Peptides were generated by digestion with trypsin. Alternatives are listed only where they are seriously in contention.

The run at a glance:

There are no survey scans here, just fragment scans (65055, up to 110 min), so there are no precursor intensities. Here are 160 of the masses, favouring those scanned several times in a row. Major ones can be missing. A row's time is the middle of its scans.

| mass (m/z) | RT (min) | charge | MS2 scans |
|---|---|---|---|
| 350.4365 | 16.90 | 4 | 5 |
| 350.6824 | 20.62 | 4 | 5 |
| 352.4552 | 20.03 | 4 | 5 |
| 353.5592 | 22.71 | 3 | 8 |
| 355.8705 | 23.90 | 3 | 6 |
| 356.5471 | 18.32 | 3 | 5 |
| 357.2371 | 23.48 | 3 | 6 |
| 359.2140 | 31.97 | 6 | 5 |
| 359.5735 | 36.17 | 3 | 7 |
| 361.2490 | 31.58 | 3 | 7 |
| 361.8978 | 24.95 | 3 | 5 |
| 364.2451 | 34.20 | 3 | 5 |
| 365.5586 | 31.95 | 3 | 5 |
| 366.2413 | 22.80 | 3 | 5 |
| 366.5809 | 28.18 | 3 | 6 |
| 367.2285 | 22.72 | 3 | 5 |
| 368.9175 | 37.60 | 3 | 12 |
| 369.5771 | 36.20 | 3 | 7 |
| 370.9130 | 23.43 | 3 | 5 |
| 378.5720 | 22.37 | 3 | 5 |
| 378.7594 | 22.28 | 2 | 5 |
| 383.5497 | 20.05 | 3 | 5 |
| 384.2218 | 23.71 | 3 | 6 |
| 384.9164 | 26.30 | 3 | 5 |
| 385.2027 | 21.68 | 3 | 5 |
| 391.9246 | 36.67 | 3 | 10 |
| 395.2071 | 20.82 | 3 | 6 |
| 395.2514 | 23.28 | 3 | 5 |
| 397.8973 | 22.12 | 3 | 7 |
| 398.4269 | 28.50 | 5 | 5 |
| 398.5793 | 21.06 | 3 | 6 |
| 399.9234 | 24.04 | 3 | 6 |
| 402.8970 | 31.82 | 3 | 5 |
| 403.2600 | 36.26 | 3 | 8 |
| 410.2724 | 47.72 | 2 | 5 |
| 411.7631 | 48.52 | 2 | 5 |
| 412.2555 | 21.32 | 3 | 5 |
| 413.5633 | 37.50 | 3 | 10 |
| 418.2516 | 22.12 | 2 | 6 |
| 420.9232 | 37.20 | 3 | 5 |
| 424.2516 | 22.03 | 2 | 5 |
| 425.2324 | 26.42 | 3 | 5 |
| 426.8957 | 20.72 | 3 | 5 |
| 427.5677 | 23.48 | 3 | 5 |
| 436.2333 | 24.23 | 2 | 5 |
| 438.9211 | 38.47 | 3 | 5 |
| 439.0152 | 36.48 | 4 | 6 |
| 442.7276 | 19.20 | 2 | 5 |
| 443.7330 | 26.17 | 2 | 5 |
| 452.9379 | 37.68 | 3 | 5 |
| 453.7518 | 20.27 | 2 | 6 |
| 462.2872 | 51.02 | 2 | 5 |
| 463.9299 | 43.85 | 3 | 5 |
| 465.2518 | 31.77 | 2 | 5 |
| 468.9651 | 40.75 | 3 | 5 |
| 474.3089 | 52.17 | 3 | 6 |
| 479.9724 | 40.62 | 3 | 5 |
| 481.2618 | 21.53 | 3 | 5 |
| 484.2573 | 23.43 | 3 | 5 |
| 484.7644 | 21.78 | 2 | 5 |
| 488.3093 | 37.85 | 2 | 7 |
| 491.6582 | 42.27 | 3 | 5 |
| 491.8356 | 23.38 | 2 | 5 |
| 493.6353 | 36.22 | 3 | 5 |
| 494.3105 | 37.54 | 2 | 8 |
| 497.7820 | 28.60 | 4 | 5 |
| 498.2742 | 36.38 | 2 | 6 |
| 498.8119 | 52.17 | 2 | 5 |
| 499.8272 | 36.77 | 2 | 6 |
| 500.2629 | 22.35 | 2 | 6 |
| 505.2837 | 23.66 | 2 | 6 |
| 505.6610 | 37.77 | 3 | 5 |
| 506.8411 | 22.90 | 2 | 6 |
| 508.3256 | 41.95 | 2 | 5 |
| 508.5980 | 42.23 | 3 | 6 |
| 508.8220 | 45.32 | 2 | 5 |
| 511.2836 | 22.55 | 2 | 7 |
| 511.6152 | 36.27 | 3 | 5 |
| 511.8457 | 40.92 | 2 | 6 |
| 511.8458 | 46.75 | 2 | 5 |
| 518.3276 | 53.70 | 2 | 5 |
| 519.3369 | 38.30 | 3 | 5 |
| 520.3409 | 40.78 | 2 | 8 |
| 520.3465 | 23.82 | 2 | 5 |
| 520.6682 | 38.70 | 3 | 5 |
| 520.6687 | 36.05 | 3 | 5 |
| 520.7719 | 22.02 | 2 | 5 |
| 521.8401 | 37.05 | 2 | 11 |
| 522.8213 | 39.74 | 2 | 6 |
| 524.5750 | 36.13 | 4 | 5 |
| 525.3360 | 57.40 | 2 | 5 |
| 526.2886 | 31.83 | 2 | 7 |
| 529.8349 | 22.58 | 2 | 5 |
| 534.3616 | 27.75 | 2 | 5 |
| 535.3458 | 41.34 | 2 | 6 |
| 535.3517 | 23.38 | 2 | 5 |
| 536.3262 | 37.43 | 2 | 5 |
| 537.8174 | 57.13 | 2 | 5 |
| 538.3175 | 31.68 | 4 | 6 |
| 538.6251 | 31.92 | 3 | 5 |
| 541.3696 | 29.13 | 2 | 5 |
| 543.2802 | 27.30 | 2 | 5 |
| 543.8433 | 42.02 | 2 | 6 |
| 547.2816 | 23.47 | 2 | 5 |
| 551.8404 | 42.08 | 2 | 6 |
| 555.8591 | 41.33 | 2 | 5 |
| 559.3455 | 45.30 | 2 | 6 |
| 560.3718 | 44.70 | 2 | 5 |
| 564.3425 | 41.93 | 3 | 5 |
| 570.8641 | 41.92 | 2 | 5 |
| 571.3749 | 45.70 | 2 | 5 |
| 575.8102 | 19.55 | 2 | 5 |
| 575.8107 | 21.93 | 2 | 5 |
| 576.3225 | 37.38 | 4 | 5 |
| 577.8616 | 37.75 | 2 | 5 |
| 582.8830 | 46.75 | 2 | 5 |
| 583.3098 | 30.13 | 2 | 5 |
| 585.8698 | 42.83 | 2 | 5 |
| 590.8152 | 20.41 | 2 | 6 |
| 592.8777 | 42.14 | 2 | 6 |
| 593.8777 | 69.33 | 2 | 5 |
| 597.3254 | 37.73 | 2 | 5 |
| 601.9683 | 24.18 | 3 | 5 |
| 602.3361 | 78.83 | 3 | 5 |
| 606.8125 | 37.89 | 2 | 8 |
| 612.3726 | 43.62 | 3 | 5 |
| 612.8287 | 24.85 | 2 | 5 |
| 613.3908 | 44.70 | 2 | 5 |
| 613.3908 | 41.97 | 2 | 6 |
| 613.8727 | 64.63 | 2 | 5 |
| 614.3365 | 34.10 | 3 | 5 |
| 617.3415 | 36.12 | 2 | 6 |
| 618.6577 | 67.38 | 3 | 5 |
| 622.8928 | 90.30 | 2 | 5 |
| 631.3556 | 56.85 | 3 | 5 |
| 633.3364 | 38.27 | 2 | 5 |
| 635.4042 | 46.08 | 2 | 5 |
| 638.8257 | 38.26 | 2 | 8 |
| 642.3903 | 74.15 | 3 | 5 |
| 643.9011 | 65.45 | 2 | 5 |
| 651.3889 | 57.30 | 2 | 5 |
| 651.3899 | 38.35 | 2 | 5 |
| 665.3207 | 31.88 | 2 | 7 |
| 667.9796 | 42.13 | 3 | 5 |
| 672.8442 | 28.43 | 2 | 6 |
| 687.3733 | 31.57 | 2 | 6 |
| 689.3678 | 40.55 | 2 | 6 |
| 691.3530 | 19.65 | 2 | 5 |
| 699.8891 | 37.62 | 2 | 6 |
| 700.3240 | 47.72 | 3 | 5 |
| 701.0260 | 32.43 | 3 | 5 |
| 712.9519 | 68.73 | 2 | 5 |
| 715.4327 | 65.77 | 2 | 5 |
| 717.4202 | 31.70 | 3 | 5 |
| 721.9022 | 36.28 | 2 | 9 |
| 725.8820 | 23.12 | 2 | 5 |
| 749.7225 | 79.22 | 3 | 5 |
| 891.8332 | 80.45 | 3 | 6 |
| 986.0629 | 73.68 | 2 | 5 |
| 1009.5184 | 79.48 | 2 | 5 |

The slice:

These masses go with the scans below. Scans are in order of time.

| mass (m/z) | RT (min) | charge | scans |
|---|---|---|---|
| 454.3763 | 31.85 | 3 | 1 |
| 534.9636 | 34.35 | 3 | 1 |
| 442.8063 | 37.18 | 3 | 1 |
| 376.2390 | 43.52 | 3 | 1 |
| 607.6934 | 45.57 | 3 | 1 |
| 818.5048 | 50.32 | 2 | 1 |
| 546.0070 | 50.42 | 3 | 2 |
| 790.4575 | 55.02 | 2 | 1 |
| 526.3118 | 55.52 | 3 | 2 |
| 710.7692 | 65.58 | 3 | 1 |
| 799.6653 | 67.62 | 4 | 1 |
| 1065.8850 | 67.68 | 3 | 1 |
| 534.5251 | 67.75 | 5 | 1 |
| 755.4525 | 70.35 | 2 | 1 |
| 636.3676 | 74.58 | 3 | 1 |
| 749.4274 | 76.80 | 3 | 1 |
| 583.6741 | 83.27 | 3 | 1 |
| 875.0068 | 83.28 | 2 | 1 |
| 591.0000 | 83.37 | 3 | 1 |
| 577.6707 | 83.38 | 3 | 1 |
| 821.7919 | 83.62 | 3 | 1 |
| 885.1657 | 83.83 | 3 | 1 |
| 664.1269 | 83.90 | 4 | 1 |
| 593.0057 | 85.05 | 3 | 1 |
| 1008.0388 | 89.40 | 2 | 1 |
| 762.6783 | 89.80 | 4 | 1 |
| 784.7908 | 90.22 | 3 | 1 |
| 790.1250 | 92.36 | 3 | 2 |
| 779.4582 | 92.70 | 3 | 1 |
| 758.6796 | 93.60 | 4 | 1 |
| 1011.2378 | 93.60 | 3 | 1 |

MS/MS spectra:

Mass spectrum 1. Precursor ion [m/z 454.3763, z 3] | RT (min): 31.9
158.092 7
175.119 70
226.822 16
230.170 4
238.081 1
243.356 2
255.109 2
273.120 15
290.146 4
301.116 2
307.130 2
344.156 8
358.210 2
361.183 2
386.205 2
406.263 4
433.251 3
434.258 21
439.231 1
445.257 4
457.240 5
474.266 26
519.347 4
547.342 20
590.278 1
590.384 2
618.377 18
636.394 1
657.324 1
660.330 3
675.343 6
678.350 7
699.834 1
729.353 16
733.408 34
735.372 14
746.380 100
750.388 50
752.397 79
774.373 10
Fragment ions: none
Rank 1: unidentified

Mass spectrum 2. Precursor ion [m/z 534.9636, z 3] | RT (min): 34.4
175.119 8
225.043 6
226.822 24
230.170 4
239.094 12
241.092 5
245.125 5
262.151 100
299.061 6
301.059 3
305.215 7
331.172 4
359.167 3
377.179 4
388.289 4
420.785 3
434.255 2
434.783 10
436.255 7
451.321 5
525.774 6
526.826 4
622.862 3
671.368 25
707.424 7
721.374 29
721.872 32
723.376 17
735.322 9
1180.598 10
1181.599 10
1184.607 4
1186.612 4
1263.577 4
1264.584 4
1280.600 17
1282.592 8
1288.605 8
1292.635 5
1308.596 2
Fragment ions: 175.119: y1, 262.151: y2, 377.179: y3, 735.322: y7, 436.255: b1, 434.783: b2^2+, 526.826: b4^2+, 671.368: b7^2+, 245.125: y2-NH3, 359.167: y3-H2O, 305.215: whole tag
Rank 1: (tmtpro)-MK(tmtpro)PSSSN(deam)SR
Conf.: 0.99

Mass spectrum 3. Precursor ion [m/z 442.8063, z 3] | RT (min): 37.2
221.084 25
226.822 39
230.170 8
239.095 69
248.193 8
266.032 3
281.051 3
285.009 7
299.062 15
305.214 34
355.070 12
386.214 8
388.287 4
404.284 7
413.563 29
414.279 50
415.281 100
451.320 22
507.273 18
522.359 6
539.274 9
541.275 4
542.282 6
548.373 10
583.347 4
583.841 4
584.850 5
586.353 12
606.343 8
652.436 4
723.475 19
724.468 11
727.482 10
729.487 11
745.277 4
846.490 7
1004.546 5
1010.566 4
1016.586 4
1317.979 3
Fragment ions: none
Rank 1: no peptide assigned

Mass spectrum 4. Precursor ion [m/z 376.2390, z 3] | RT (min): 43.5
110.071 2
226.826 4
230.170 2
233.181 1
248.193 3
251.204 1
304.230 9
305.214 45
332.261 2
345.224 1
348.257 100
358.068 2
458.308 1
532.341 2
Fragment ions: 345.224: y3, 458.308: y4, 532.341: b2, 110.071: imm(H), 305.214: whole tag
Rank 1: (tmtpro)-INHLAVR
Conf.: 0.90

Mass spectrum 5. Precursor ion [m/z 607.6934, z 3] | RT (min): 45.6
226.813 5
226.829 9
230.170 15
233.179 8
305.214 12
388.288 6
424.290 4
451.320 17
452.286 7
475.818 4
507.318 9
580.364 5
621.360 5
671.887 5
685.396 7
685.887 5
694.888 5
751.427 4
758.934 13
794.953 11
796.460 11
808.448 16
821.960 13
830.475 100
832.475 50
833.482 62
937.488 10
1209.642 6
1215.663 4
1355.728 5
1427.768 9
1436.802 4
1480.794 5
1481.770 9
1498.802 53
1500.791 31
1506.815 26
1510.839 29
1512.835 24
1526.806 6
Fragment ions: 451.320: y1, 580.364: y2, 751.427: y4, 808.448: y5, 937.488: y6, 685.396: y7^2+, 452.286: b1, 507.318: b3^2+, 621.360: b6^2+, 685.887: b7^2+, 424.290: a1, 305.214: whole tag
Rank 1: (tmtpro)-FK(tmtpro)EGGNEK(tmtpro)
Conf.: 0.90

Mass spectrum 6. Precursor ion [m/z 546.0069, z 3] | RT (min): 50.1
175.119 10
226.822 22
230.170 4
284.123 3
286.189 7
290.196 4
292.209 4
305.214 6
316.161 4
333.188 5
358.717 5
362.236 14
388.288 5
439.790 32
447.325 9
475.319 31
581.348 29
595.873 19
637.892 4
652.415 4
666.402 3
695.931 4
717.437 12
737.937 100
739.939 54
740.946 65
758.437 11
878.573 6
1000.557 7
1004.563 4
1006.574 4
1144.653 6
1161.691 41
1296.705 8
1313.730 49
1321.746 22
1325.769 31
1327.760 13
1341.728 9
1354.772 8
Fragment ions: 175.119: y1, 333.188: y3, 878.573: y5, 439.790: y5^2+, 1161.691: y8, 581.348: y8^2+, 637.892: y9^2+, 362.236: b1, 475.319: b2, 758.437: b5, 595.873: b6^2+, 652.415: b7^2+, 695.931: b8^2+, 316.161: y3-NH3, 447.325: a2, 284.123: int. PAD, 305.214: whole tag
Rank 1: (tmtpro)-GIPADK(tmtpro)ISAR
Conf.: 0.99

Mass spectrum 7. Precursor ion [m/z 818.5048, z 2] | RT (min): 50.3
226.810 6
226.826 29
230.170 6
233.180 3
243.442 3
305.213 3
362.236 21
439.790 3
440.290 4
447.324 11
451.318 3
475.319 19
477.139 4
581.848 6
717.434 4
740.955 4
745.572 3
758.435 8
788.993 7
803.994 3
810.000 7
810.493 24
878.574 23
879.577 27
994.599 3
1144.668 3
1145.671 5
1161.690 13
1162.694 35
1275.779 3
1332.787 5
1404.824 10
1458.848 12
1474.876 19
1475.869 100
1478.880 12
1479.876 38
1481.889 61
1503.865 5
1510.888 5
Same neutral mass as scan 6, at another charge and at about the same time. Recurring here: that scan's b1, b2, b5, y5, y5^2+ and y8.
Fragment ions: 878.574: y5, 439.790: y5^2+, 1161.690: y8, 362.236: b1, 475.319: b2, 758.435: b5, 1144.668: y8-NH3, 447.324: a2, 305.213: whole tag
Rank 1: (tmtpro)-GIPADK(tmtpro)ISAR
Conf.: 0.90

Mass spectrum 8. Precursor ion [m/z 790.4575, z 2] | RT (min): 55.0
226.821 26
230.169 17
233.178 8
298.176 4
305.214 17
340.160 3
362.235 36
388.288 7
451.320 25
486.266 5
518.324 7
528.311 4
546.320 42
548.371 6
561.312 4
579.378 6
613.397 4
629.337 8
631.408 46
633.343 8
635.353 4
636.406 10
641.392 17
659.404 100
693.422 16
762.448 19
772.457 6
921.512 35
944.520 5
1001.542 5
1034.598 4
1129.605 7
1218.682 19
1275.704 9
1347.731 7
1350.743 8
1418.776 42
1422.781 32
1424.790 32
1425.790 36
Fragment ions: 451.320: y1, 579.378: y2, 636.406: y3, 693.422: y4, 921.512: y6, 1034.598: y7, 1218.682: y9, 362.235: b1, 546.320: b3, 659.404: b4, 944.520: b7, 1001.542: b8, 1129.605: b9, 528.311: b3-H2O, 641.392: b4-H2O, 518.324: a3, 631.408: a4, 298.176: int. PSI, 340.160: int. PGGQ, 305.214: whole tag
Rank 1: (tmtpro)-GPSIMPGGQK(tmtpro)
Conf.: 0.99

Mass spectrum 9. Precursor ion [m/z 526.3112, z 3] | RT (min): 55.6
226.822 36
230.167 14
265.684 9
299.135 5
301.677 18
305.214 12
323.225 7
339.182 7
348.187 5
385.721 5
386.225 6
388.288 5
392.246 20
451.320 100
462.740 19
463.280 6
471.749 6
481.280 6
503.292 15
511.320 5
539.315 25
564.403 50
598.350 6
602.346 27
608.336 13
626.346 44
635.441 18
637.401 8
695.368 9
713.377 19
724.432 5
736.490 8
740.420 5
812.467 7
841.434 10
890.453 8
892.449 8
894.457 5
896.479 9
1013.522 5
Fragment ions: 451.320: y1, 564.403: y2, 635.441: y3, 736.490: y4, 392.246: b1, 539.315: b2, 626.346: b3, 713.377: b4, 841.434: b5, 1013.522: b7, 608.336: b3-H2O, 695.368: b4-H2O, 511.320: a2, 598.350: a3, 305.214: whole tag
Rank 1: (tmtpro)-SFSSQTALK(tmtpro)
Conf.: 0.99

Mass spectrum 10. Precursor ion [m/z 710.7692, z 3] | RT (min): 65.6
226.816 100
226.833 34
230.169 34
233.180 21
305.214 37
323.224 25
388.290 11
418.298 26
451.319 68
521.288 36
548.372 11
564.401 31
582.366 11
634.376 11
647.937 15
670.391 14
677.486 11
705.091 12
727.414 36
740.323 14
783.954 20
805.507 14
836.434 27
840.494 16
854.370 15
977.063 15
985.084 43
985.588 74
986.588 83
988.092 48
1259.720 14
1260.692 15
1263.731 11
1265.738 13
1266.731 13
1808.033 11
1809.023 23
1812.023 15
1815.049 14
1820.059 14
Fragment ions: 451.319: y1, 564.401: y2, 677.486: y3, 647.937: y6^2+, 805.507: y9^2+, 521.288: b2, 634.376: b3, 836.434: b5, 670.391: b7^2+, 727.414: b8^2+, 783.954: b9^2+, 840.494: b10^2+, 705.091: parent-NH3^3+, 305.214: whole tag
Rank 1: (tmtpro)-TDLSDK(tmtpro)ANILK(tmtpro)
Conf.: 0.99

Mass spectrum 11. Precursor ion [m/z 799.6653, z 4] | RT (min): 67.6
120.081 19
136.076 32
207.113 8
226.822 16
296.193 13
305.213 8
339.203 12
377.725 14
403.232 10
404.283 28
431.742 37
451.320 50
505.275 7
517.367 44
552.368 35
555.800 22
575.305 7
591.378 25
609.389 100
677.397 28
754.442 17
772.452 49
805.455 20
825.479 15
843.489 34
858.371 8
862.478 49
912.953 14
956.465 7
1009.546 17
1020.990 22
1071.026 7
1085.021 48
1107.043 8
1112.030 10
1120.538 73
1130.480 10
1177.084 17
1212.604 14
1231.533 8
Fragment ions: 451.320: y1, 552.368: y2, 609.389: y3, 772.452: y4, 843.489: y5, 404.283: b1, 517.367: b2, 677.397: b3, 805.455: b4, 862.478: b5, 1009.546: b6, 912.953: b14^2+, 956.465: b15^2+, 1020.990: b16^2+, 1085.021: b17^2+, 1120.538: b18^2+, 1177.084: b19^2+, 1212.604: b20^2+, 591.378: y3-H2O, 296.193: y3-H2O^2+, 754.442: y4-H2O, 377.725: y4-H2O^2+, 825.479: y5-H2O, 1112.030: b18-NH3^2+, 120.081: imm(F), 136.076: imm(Y), 305.213: whole tag
Rank 1: (tmtpro)-VIC(cam)QGFTGSQGTFHSEQAIAYGTK(tmtpro)
Conf.: 0.99

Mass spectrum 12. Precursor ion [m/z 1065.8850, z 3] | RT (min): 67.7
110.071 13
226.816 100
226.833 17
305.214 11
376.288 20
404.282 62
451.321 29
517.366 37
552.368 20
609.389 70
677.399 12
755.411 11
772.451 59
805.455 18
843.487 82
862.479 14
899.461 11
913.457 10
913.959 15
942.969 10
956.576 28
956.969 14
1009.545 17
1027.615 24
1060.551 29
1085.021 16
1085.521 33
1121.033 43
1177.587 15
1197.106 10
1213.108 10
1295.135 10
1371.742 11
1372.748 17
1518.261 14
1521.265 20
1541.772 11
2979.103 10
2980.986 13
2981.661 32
Same neutral mass as scan 11, at another charge and at about the same time. The peaks in common include that scan's b5, b6, b17^2+, y1, y2, y3, y4 and y5.
Fragment ions: 451.321: y1, 552.368: y2, 609.389: y3, 772.451: y4, 843.487: y5, 956.576: y6, 1027.615: y7, 1371.742: y10, 404.282: b1, 517.366: b2, 677.399: b3, 805.455: b4, 862.479: b5, 1009.545: b6, 1085.021: b17^2+, 376.288: a1, 110.071: imm(H), 305.214: whole tag, 1085.521: b17^2+ 13C, 1372.748: y10 13C
Rank 1: (tmtpro)-VIC(cam)QGFTGSQGTFHSEQAIAYGTK(tmtpro)
Conf.: 0.99

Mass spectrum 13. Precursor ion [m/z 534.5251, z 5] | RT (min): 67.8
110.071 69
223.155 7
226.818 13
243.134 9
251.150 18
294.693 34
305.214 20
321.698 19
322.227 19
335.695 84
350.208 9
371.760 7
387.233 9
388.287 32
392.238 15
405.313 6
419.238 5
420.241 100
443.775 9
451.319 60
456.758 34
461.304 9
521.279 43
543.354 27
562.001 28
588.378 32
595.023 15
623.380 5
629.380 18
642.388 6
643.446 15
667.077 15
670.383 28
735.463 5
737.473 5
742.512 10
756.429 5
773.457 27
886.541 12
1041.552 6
Fragment ions: 451.319: y1, 588.378: y2, 294.693: y2^2+, 773.457: y4, 387.233: y4^2+, 886.541: y5, 443.775: y5^2+, 543.354: y9^3+, 629.380: y11^3+, 667.077: y12^3+, 420.241: b1, 670.383: b3, 335.695: b3^2+, 392.238: b4^2+, 456.758: b5^2+, 1041.552: b6, 521.279: b6^2+, 562.001: b9^3+, 595.023: b10^3+, 350.208: y3-NH3^2+, 756.429: y4-NH3, 642.388: a3, 223.155: int. IH-CO, 243.134: int. LE, 251.150: int. IH, 643.446: int. PIK(tmtpro), 742.512: int. PIK(tmtpro)V, 110.071: imm(H), 305.214: whole tag
Rank 1: (tmtpro)-DIHLEEPIK(tmtpro)VLGQHK(tmtpro)
Conf.: 0.99

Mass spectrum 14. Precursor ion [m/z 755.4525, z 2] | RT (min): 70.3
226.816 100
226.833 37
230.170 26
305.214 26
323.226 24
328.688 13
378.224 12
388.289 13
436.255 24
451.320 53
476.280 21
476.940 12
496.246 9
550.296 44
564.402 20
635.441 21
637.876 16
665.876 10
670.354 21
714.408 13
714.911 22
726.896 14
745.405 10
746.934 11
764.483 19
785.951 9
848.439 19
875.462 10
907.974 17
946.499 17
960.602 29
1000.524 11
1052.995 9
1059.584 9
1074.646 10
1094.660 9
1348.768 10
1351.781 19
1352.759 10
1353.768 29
Fragment ions: 451.320: y1, 564.402: y2, 635.441: y3, 764.483: y4, 960.602: y6, 1074.646: y7, 436.255: b1, 550.296: b2, 875.462: b5, 946.499: b6, 1059.584: b7, 746.934: parent-NH3^2+, 305.214: whole tag
Rank 1: (tmtpro)-MNPVEALK(tmtpro)
Conf.: 0.99

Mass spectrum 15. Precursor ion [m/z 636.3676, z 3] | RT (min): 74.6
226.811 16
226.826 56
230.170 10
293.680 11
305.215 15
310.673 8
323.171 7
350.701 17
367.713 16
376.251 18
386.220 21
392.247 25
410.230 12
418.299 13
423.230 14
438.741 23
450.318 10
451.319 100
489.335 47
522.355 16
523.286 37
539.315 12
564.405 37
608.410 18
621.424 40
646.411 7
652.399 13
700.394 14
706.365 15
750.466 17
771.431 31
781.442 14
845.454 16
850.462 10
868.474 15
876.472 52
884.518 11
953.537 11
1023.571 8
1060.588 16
Fragment ions: 451.319: y1, 564.405: y2, 621.424: y3, 750.466: y4, 1023.571: y6, 392.247: b1, 700.394: b4, 771.431: b5, 884.518: b6, 953.537: b7-H2O, 305.215: whole tag
Rank 1: (tmtpro)-SPPNAISWEGLK(tmtpro)
Conf.: 0.99

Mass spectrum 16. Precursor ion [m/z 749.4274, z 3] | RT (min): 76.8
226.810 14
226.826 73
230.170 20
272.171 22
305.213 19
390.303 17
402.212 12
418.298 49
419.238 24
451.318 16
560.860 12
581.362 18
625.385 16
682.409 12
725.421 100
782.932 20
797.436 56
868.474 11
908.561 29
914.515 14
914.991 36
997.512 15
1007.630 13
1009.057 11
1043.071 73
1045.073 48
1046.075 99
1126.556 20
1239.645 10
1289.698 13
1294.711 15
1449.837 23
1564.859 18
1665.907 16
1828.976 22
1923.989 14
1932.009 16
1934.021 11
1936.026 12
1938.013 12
Fragment ions: 419.238: y3, 908.561: y5, 1007.630: y6, 560.860: y7^2+, 625.385: y8^2+, 1449.837: y10, 725.421: y10^2+, 1564.859: y11, 782.932: y11^2+, 1665.907: y12, 1828.976: y13, 914.991: y13^2+, 418.298: b1, 581.362: b2, 682.409: b3, 797.436: b4, 868.474: b5, 997.512: b6, 1126.556: b7, 1239.645: b8, 914.515: b11^2+, 402.212: y3-NH3, 390.303: a1, 305.213: whole tag
Rank 1: (tmtpro)-IYTN(deam)AEELVGK(tmtpro)PFR
Conf.: 0.99

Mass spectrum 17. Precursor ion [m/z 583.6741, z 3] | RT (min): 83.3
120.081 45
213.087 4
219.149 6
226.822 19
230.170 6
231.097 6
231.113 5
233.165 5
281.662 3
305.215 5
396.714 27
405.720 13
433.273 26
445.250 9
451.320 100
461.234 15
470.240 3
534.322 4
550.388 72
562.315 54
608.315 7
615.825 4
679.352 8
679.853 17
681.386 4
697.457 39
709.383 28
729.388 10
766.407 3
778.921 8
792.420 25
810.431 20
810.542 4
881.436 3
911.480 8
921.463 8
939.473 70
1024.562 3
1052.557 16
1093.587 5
Fragment ions: 451.320: y1, 550.388: y2, 697.457: y3, 810.542: y4, 433.273: b1, 562.315: b2, 709.383: b3, 810.431: b4, 939.473: b5, 1052.557: b6, 792.420: b4-H2O, 921.463: b5-H2O, 534.322: a2, 681.386: a3, 911.480: a5, 1024.562: a6, 213.087: int. TE-H2O, 231.097: int. TE, 120.081: imm(F), 305.215: whole tag
Rank 1: (tmtpro)-QEFTELFVK(tmtpro)
Conf.: 0.99
Apparently also in the isolation window: (tmtpro)-DFNEALVHQVVVAYAAGAR, 4+, precursor 584.32. Ions: 445.250: y5, 608.315: y6, 679.352: y7, 881.436: b5, 1093.587: b7

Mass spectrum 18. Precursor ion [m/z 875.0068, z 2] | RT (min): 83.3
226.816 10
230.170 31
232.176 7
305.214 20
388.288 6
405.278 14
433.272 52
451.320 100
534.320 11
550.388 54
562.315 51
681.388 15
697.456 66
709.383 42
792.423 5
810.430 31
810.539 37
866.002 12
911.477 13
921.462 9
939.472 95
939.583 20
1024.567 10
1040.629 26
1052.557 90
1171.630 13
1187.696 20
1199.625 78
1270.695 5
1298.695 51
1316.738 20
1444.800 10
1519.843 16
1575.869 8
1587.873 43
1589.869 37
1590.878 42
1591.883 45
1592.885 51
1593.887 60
Same neutral mass as scan 17, at another charge and at about the same time. Shared peaks include scan 17's b3, b4, b5, b6, y1, y2, y3 and y4.
Fragment ions: 451.320: y1, 550.388: y2, 697.456: y3, 810.539: y4, 939.583: y5, 1040.629: y6, 1187.696: y7, 1316.738: y8, 433.272: b1, 562.315: b2, 709.383: b3, 810.430: b4, 939.472: b5, 1052.557: b6, 1199.625: b7, 1298.695: b8, 792.423: b4-H2O, 921.462: b5-H2O, 405.278: a1, 534.320: a2, 681.388: a3, 911.477: a5, 1024.567: a6, 1171.630: a7, 1270.695: a8, 866.002: parent-H2O^2+, 305.214: whole tag
Rank 1: (tmtpro)-QEFTELFVK(tmtpro)
Conf.: 0.99

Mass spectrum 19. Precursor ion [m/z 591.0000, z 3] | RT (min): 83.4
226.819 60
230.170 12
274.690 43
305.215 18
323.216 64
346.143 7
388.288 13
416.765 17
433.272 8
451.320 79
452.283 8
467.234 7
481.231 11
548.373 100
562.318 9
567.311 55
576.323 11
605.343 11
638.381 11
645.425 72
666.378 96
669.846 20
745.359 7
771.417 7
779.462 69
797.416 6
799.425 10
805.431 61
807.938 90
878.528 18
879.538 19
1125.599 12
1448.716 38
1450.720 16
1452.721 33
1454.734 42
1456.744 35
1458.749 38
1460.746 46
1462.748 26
Fragment ions: none
Rank 1: no reliable match

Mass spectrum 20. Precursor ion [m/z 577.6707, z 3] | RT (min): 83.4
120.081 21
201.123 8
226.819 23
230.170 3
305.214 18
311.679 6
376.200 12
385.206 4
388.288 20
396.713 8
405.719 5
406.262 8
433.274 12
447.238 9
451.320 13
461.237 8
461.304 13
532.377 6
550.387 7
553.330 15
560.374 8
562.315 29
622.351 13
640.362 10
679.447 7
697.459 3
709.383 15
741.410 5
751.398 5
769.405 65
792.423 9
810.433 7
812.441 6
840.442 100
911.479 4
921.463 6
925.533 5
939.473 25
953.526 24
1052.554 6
Fragment ions: none
Rank 1: unidentified

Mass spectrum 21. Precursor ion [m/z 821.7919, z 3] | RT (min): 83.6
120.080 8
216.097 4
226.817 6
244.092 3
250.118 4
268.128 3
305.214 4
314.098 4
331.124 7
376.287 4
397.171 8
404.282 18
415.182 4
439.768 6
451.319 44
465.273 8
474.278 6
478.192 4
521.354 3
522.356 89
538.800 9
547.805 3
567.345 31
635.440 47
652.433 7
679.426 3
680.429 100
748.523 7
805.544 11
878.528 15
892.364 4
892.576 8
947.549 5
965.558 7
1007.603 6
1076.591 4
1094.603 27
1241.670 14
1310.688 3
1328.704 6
Fragment ions: 451.319: y1, 522.356: y2, 635.440: y3, 748.523: y4, 805.544: y5, 892.576: y6, 1007.603: y7, 404.282: b1, 567.345: b2, 680.429: b3, 878.528: b5, 965.558: b6, 1094.603: b7, 1241.670: b8, 1328.704: b9, 947.549: b6-H2O, 1076.591: b7-H2O, 1310.688: b9-H2O, 376.287: a1, 652.433: a3, 216.097: int. SQ, 244.092: int. QD, 331.124: int. SQD, 415.182: int. PTSE, 478.192: int. FSQD, 120.080: imm(F), 305.214: whole tag
Rank 1: (tmtpro)-VYLPTSEFSQDSGLIAK(tmtpro)
Conf.: 0.99

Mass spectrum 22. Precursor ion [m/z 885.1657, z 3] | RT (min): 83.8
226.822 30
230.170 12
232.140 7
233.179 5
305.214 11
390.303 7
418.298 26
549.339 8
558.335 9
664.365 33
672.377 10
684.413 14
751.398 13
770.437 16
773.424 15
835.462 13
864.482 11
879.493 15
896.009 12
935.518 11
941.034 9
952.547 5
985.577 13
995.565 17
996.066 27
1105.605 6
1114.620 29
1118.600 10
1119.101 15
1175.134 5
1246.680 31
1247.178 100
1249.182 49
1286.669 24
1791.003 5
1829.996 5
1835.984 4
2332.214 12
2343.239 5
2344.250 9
Fragment ions: 232.140: y2, 558.335: y6, 672.377: y7, 773.424: y8, 985.577: y10, 1114.620: y11, 1286.669: y13, 995.565: y17^2+, 1118.600: y19^2+, 418.298: b1, 549.339: b2, 664.365: b3, 751.398: b4, 864.482: b5, 935.518: b6, 684.413: b7^2+, 770.437: b9^2+, 941.034: b12^2+, 1105.605: b16^2+, 390.303: a1, 879.493: parent-NH3^3+, 305.214: whole tag, 996.066: y17^2+ 13C, 1119.101: y19^2+ 13C
Rank 1: (tmtpro)-LMDSIAK(tmtpro)GDEVLTNGGLVGR
Conf.: 0.99

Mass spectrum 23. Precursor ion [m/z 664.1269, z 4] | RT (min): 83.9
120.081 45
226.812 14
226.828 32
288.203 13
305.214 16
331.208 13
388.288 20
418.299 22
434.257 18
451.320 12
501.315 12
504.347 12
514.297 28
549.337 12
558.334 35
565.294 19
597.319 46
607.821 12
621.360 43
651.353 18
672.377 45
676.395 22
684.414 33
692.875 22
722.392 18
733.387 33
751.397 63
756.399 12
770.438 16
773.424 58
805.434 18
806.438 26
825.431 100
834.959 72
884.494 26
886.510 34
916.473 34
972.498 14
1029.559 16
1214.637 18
Same neutral mass as scan 22, in a different charge state and at about the same time. Recurring here: that scan's b1, b2, b4, b7^2+, b9^2+, y6, y7 and y8.
Fragment ions: 331.208: y3, 501.315: y5, 558.334: y6, 672.377: y7, 773.424: y8, 886.510: y9, 418.299: b1, 549.337: b2, 751.397: b4, 684.414: b7^2+, 770.438: b9^2+, 834.959: b10^2+, 884.494: b11^2+, 756.399: y8-NH3, 733.387: b4-H2O, 504.347: int. AK(tmtpro), 676.395: int. AK(tmtpro)GD, 305.214: whole tag
Rank 1: (tmtpro)-LMDSIAK(tmtpro)GDEVLTNGGLVGR
Conf.: 0.99
Apparently also in the isolation window: (tmtpro)-EYIDFAGGIAVNALGHAHPELR, 4+, precursor 664.36. Ions: 288.203: y2, 514.297: y4, 597.319: b2, 651.353: y5, 722.392: y6, 825.431: b4, 916.473: y8, 972.498: b5, 1029.559: y9, 1214.637: y11

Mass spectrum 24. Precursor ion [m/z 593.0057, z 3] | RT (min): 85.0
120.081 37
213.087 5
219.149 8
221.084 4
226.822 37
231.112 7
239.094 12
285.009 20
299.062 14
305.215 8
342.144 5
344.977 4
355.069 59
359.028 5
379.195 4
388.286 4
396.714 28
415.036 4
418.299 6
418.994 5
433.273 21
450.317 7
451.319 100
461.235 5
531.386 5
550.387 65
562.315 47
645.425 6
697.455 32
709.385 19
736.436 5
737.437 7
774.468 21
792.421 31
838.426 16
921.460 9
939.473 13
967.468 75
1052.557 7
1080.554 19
Compared with scan 17, this peptide measures about 27.99 Da heavier. The peaks in common include scan 17's b1, b2, b3, y1, y2 and y3. Moved by the same mass: that scan's b4 to 838.426, b5 to 967.468, b6 to 1080.554.
Fragment ions: 451.319: y1, 550.387: y2, 697.455: y3, 433.273: b1, 562.315: b2, 709.385: b3, 838.426: b4, 967.468: b5, 1080.554: b6, 939.473: a5, 1052.557: a6, 120.081: imm(F), 305.215: whole tag
Rank 1: (tmtpro)-QEFT(fo)ELFVK(tmtpro)
Conf.: 0.80

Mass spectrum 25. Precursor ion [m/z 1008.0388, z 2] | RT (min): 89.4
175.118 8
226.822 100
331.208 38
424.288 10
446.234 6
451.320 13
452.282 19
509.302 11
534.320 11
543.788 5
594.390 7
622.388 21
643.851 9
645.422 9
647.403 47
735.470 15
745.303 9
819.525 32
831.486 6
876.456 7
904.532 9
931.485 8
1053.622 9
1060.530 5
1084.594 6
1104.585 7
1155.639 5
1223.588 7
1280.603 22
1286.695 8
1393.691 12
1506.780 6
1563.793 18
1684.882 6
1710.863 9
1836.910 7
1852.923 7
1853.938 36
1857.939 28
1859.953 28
Fragment ions: 175.118: y1, 331.208: y3, 446.234: y4, 931.485: y9, 1060.530: y10, 1223.588: y11, 1280.603: y12, 1393.691: y13, 1506.780: y14, 1563.793: y15, 452.282: b1, 509.302: b2, 622.388: b3, 735.470: b4, 1084.594: b7, 1155.639: b8, 1684.882: b13, 424.288: a1, 594.390: a3
Rank 1: (tmtpro)-FGLLGYEAATLEDVGR
Conf.: 0.99

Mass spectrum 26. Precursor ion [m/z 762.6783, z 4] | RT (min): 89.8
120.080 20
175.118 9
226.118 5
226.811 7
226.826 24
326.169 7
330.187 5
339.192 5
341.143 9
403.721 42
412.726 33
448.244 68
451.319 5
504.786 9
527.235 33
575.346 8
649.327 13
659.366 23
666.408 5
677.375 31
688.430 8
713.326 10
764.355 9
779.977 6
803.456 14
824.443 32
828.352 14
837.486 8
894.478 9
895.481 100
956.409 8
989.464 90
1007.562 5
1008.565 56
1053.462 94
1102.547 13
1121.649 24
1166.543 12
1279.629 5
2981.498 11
Fragment ions: 175.118: y1, 779.977: y11^2+, 837.486: y12^2+, 575.346: b3, 688.430: b4, 803.456: b5
Rank 1: (tmtpro)-GNVIDPLDM(ox)VDGISLPELLEK(tmtpro)R
Conf.: 0.90
Apparently also in the isolation window: (tmtpro)-EVGSFALLIPQDLYM(ox)DR, 3+, precursor 763.07. Ions: 677.375: b4, 713.326: y5, 824.443: b5, 828.352: y6, 895.481: b6, 956.409: y7, 1008.565: b7, 1053.462: y8, 1121.649: b8, 1166.543: y9, 1279.629: y10

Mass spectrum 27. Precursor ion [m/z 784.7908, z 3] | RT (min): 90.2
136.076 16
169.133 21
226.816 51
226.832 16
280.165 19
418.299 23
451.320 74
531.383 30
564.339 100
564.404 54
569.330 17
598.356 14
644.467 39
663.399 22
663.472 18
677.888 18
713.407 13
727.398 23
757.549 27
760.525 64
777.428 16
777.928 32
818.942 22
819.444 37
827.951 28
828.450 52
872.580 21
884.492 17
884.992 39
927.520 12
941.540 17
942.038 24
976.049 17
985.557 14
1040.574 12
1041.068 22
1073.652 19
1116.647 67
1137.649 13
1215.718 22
Fragment ions: 451.320: y1, 598.356: y2, 727.398: y3, 927.520: y5, 1137.649: y7, 569.330: y7^2+, 418.299: b1, 531.383: b2, 644.467: b3, 757.549: b4, 872.580: b5, 1116.647: b7, 1215.718: b8, 663.399: y3-CH4SO, 1073.652: y7-CH4SO
Rank 1: (tmtpro)-ILLLDEDVPLSIEM(ox)K(tmtpro)
Conf.: 0.99

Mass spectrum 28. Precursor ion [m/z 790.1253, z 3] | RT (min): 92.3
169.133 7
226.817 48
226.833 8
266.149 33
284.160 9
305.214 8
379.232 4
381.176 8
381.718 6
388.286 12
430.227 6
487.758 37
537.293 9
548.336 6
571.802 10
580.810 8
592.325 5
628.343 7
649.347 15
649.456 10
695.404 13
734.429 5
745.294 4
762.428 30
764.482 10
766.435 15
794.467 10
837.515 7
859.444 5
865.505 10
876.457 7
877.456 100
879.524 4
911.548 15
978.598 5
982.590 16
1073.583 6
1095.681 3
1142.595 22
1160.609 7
Fragment ions: 649.456: y3, 764.482: y4, 911.548: y5, 982.590: y6, 1095.681: y7, 548.336: y7^2+, 592.325: b3, 649.347: b4, 762.428: b5, 877.456: b6, 1073.583: b8, 1160.609: b9, 859.444: b6-H2O, 1142.595: b9-H2O, 266.149: int. PVS-H2O, 284.160: int. PVS, 695.404: int. FDK(tmtpro), 766.435: int. AFDK(tmtpro), 794.467: int. FDK(tmtpro)V, 305.214: whole tag
Rank 1: (tmtpro)-DATGIDPVSLIAFDK(tmtpro)VV
Conf.: 0.99

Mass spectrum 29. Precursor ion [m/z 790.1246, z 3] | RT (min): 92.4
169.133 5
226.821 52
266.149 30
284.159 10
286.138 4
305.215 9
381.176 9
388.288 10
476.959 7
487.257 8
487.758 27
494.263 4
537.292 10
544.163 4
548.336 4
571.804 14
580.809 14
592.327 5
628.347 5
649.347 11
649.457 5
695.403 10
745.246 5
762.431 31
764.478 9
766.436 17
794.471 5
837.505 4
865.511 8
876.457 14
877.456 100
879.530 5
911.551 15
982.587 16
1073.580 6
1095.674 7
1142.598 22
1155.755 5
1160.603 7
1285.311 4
Same precursor as scan 28 and at about the same time. Recurring here: scan 28's b8, b9, y3, y4, y5, y6, y7 and y7^2+.
Fragment ions: 649.457: y3, 764.478: y4, 911.551: y5, 982.587: y6, 1095.674: y7, 548.336: y7^2+, 592.327: b3, 649.347: b4, 762.431: b5, 877.456: b6, 1073.580: b8, 1160.603: b9, 1142.598: b9-H2O, 266.149: int. PVS-H2O, 284.159: int. PVS, 286.138: int. GID, 695.403: int. FDK(tmtpro), 766.436: int. AFDK(tmtpro), 794.471: int. FDK(tmtpro)V, 305.215: whole tag
Rank 1: (tmtpro)-DATGIDPVSLIAFDK(tmtpro)VV
Conf.: 0.99

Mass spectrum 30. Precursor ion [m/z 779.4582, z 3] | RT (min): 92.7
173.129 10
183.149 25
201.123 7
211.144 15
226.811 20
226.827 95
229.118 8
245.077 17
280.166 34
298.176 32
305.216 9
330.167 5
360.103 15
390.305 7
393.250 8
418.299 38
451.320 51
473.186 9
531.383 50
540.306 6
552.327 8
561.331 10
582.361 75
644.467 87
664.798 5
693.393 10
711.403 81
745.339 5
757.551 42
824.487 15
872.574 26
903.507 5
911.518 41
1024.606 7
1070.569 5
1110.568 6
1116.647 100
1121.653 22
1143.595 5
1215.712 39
Against scan 27, the neutral mass is about 16.00 Da lighter. Shared peaks include that scan's b1, b2, b3, b4, b5, b7, b8 and y1. Shifted by that mass, divided by the ion's charge: that scan's y2 to 582.361, y3 to 711.403, y5 to 911.518, y7 to 1121.653, y7^2+ to 561.331.
Fragment ions: 451.320: y1, 582.361: y2, 711.403: y3, 824.487: y4, 911.518: y5, 1024.606: y6, 1121.653: y7, 561.331: y7^2+, 418.299: b1, 531.383: b2, 644.467: b3, 757.551: b4, 872.574: b5, 1116.647: b7, 1215.712: b8, 693.393: y3-H2O, 552.327: y7-H2O^2+, 390.305: a1, 173.129: int. LS-CO, 183.149: int. PL-CO, 201.123: int. LS, 211.144: int. PL, 229.118: int. LD, 245.077: int. DE, 280.166: int. PLS-H2O, 298.176: int. PLS, 330.167: int. SIE, 360.103: int. DED, 473.186: int. LDED, 540.306: int. PLSIE, 305.216: whole tag
Rank 1: (tmtpro)-ILLLDEDVPLSIEMK(tmtpro)
Conf.: 0.99

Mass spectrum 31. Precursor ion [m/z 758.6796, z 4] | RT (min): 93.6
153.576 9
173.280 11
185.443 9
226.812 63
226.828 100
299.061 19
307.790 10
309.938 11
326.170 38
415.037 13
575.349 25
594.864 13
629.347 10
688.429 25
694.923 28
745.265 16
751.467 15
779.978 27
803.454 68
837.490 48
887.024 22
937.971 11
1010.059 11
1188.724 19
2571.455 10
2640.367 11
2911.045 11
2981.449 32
Relative to scan 26, this peptide measures about 15.99 Da lighter. Recurring here: scan 26's b3, b4, b5, y11^2+ and y12^2+.
Fragment ions: 1188.724: y7, 594.864: y7^2+, 694.923: y9^2+, 751.467: y10^2+, 779.978: y11^2+, 837.490: y12^2+, 887.024: y13^2+, 1010.059: y15^2+, 575.349: b3, 688.429: b4, 803.454: b5, 326.170: int. IDP
Rank 1: (tmtpro)-GNVIDPLDMVDGISLPELLEK(tmtpro)R
Conf.: 0.90

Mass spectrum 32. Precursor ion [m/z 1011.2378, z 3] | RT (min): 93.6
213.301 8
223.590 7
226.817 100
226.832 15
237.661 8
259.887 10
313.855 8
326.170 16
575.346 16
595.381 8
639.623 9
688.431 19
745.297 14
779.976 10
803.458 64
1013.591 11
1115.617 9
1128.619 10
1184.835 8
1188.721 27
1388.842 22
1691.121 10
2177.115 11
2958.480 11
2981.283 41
The same neutral mass as scan 31, at another charge and at about the same time. Recurring here: scan 31's b3, b4, b5, y7 and y11^2+.
Fragment ions: 1188.721: y7, 1388.842: y9, 779.976: y11^2+, 575.346: b3, 688.431: b4, 803.458: b5, 1013.591: b7, 1128.619: b8, 326.170: int. IDP
Rank 1: (tmtpro)-GNVIDPLDMVDGISLPELLEK(tmtpro)R
Conf.: 0.90

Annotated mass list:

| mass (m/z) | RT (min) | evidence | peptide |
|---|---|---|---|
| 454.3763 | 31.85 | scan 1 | unlabelled |
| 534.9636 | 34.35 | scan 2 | (tmtpro)-MK(tmtpro)PSSSN(deam)SR |
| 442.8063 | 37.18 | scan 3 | unlabelled |
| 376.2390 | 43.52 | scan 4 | (tmtpro)-INHLAVR |
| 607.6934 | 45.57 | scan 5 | (tmtpro)-FK(tmtpro)EGGNEK(tmtpro) |
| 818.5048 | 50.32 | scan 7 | (tmtpro)-GIPADK(tmtpro)ISAR |
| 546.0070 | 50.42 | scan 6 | (tmtpro)-GIPADK(tmtpro)ISAR |
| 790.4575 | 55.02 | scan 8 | (tmtpro)-GPSIMPGGQK(tmtpro) |
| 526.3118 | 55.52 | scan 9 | (tmtpro)-SFSSQTALK(tmtpro) |
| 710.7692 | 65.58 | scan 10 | (tmtpro)-TDLSDK(tmtpro)ANILK(tmtpro) |
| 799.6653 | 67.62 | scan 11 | (tmtpro)-VIC(cam)QGFTGSQGTFHSEQAIAYGTK(tmtpro) |
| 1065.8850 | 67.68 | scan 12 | (tmtpro)-VIC(cam)QGFTGSQGTFHSEQAIAYGTK(tmtpro) |
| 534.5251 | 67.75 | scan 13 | (tmtpro)-DIHLEEPIK(tmtpro)VLGQHK(tmtpro) |
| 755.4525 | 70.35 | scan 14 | (tmtpro)-MNPVEALK(tmtpro) |
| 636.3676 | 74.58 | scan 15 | (tmtpro)-SPPNAISWEGLK(tmtpro) |
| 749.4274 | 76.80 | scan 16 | (tmtpro)-IYTN(deam)AEELVGK(tmtpro)PFR |
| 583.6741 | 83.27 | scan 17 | (tmtpro)-QEFTELFVK(tmtpro) |
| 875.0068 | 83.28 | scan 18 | (tmtpro)-QEFTELFVK(tmtpro) |
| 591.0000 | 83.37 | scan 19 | unlabelled |
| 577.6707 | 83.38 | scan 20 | unlabelled |
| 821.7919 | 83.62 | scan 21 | (tmtpro)-VYLPTSEFSQDSGLIAK(tmtpro) |
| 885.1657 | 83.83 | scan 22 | (tmtpro)-LMDSIAK(tmtpro)GDEVLTNGGLVGR |
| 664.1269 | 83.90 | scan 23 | (tmtpro)-LMDSIAK(tmtpro)GDEVLTNGGLVGR |
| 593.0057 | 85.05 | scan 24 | (tmtpro)-QEFT(fo)ELFVK(tmtpro) (uncertain) |
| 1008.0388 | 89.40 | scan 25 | (tmtpro)-FGLLGYEAATLEDVGR |
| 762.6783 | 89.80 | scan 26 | (tmtpro)-GNVIDPLDM(ox)VDGISLPELLEK(tmtpro)R |
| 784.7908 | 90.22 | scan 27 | (tmtpro)-ILLLDEDVPLSIEM(ox)K(tmtpro) |
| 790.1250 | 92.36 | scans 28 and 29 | (tmtpro)-DATGIDPVSLIAFDK(tmtpro)VV |
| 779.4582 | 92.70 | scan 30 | (tmtpro)-ILLLDEDVPLSIEMK(tmtpro) |
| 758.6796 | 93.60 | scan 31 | (tmtpro)-GNVIDPLDMVDGISLPELLEK(tmtpro)R |
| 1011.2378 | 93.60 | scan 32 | (tmtpro)-GNVIDPLDMVDGISLPELLEK(tmtpro)R |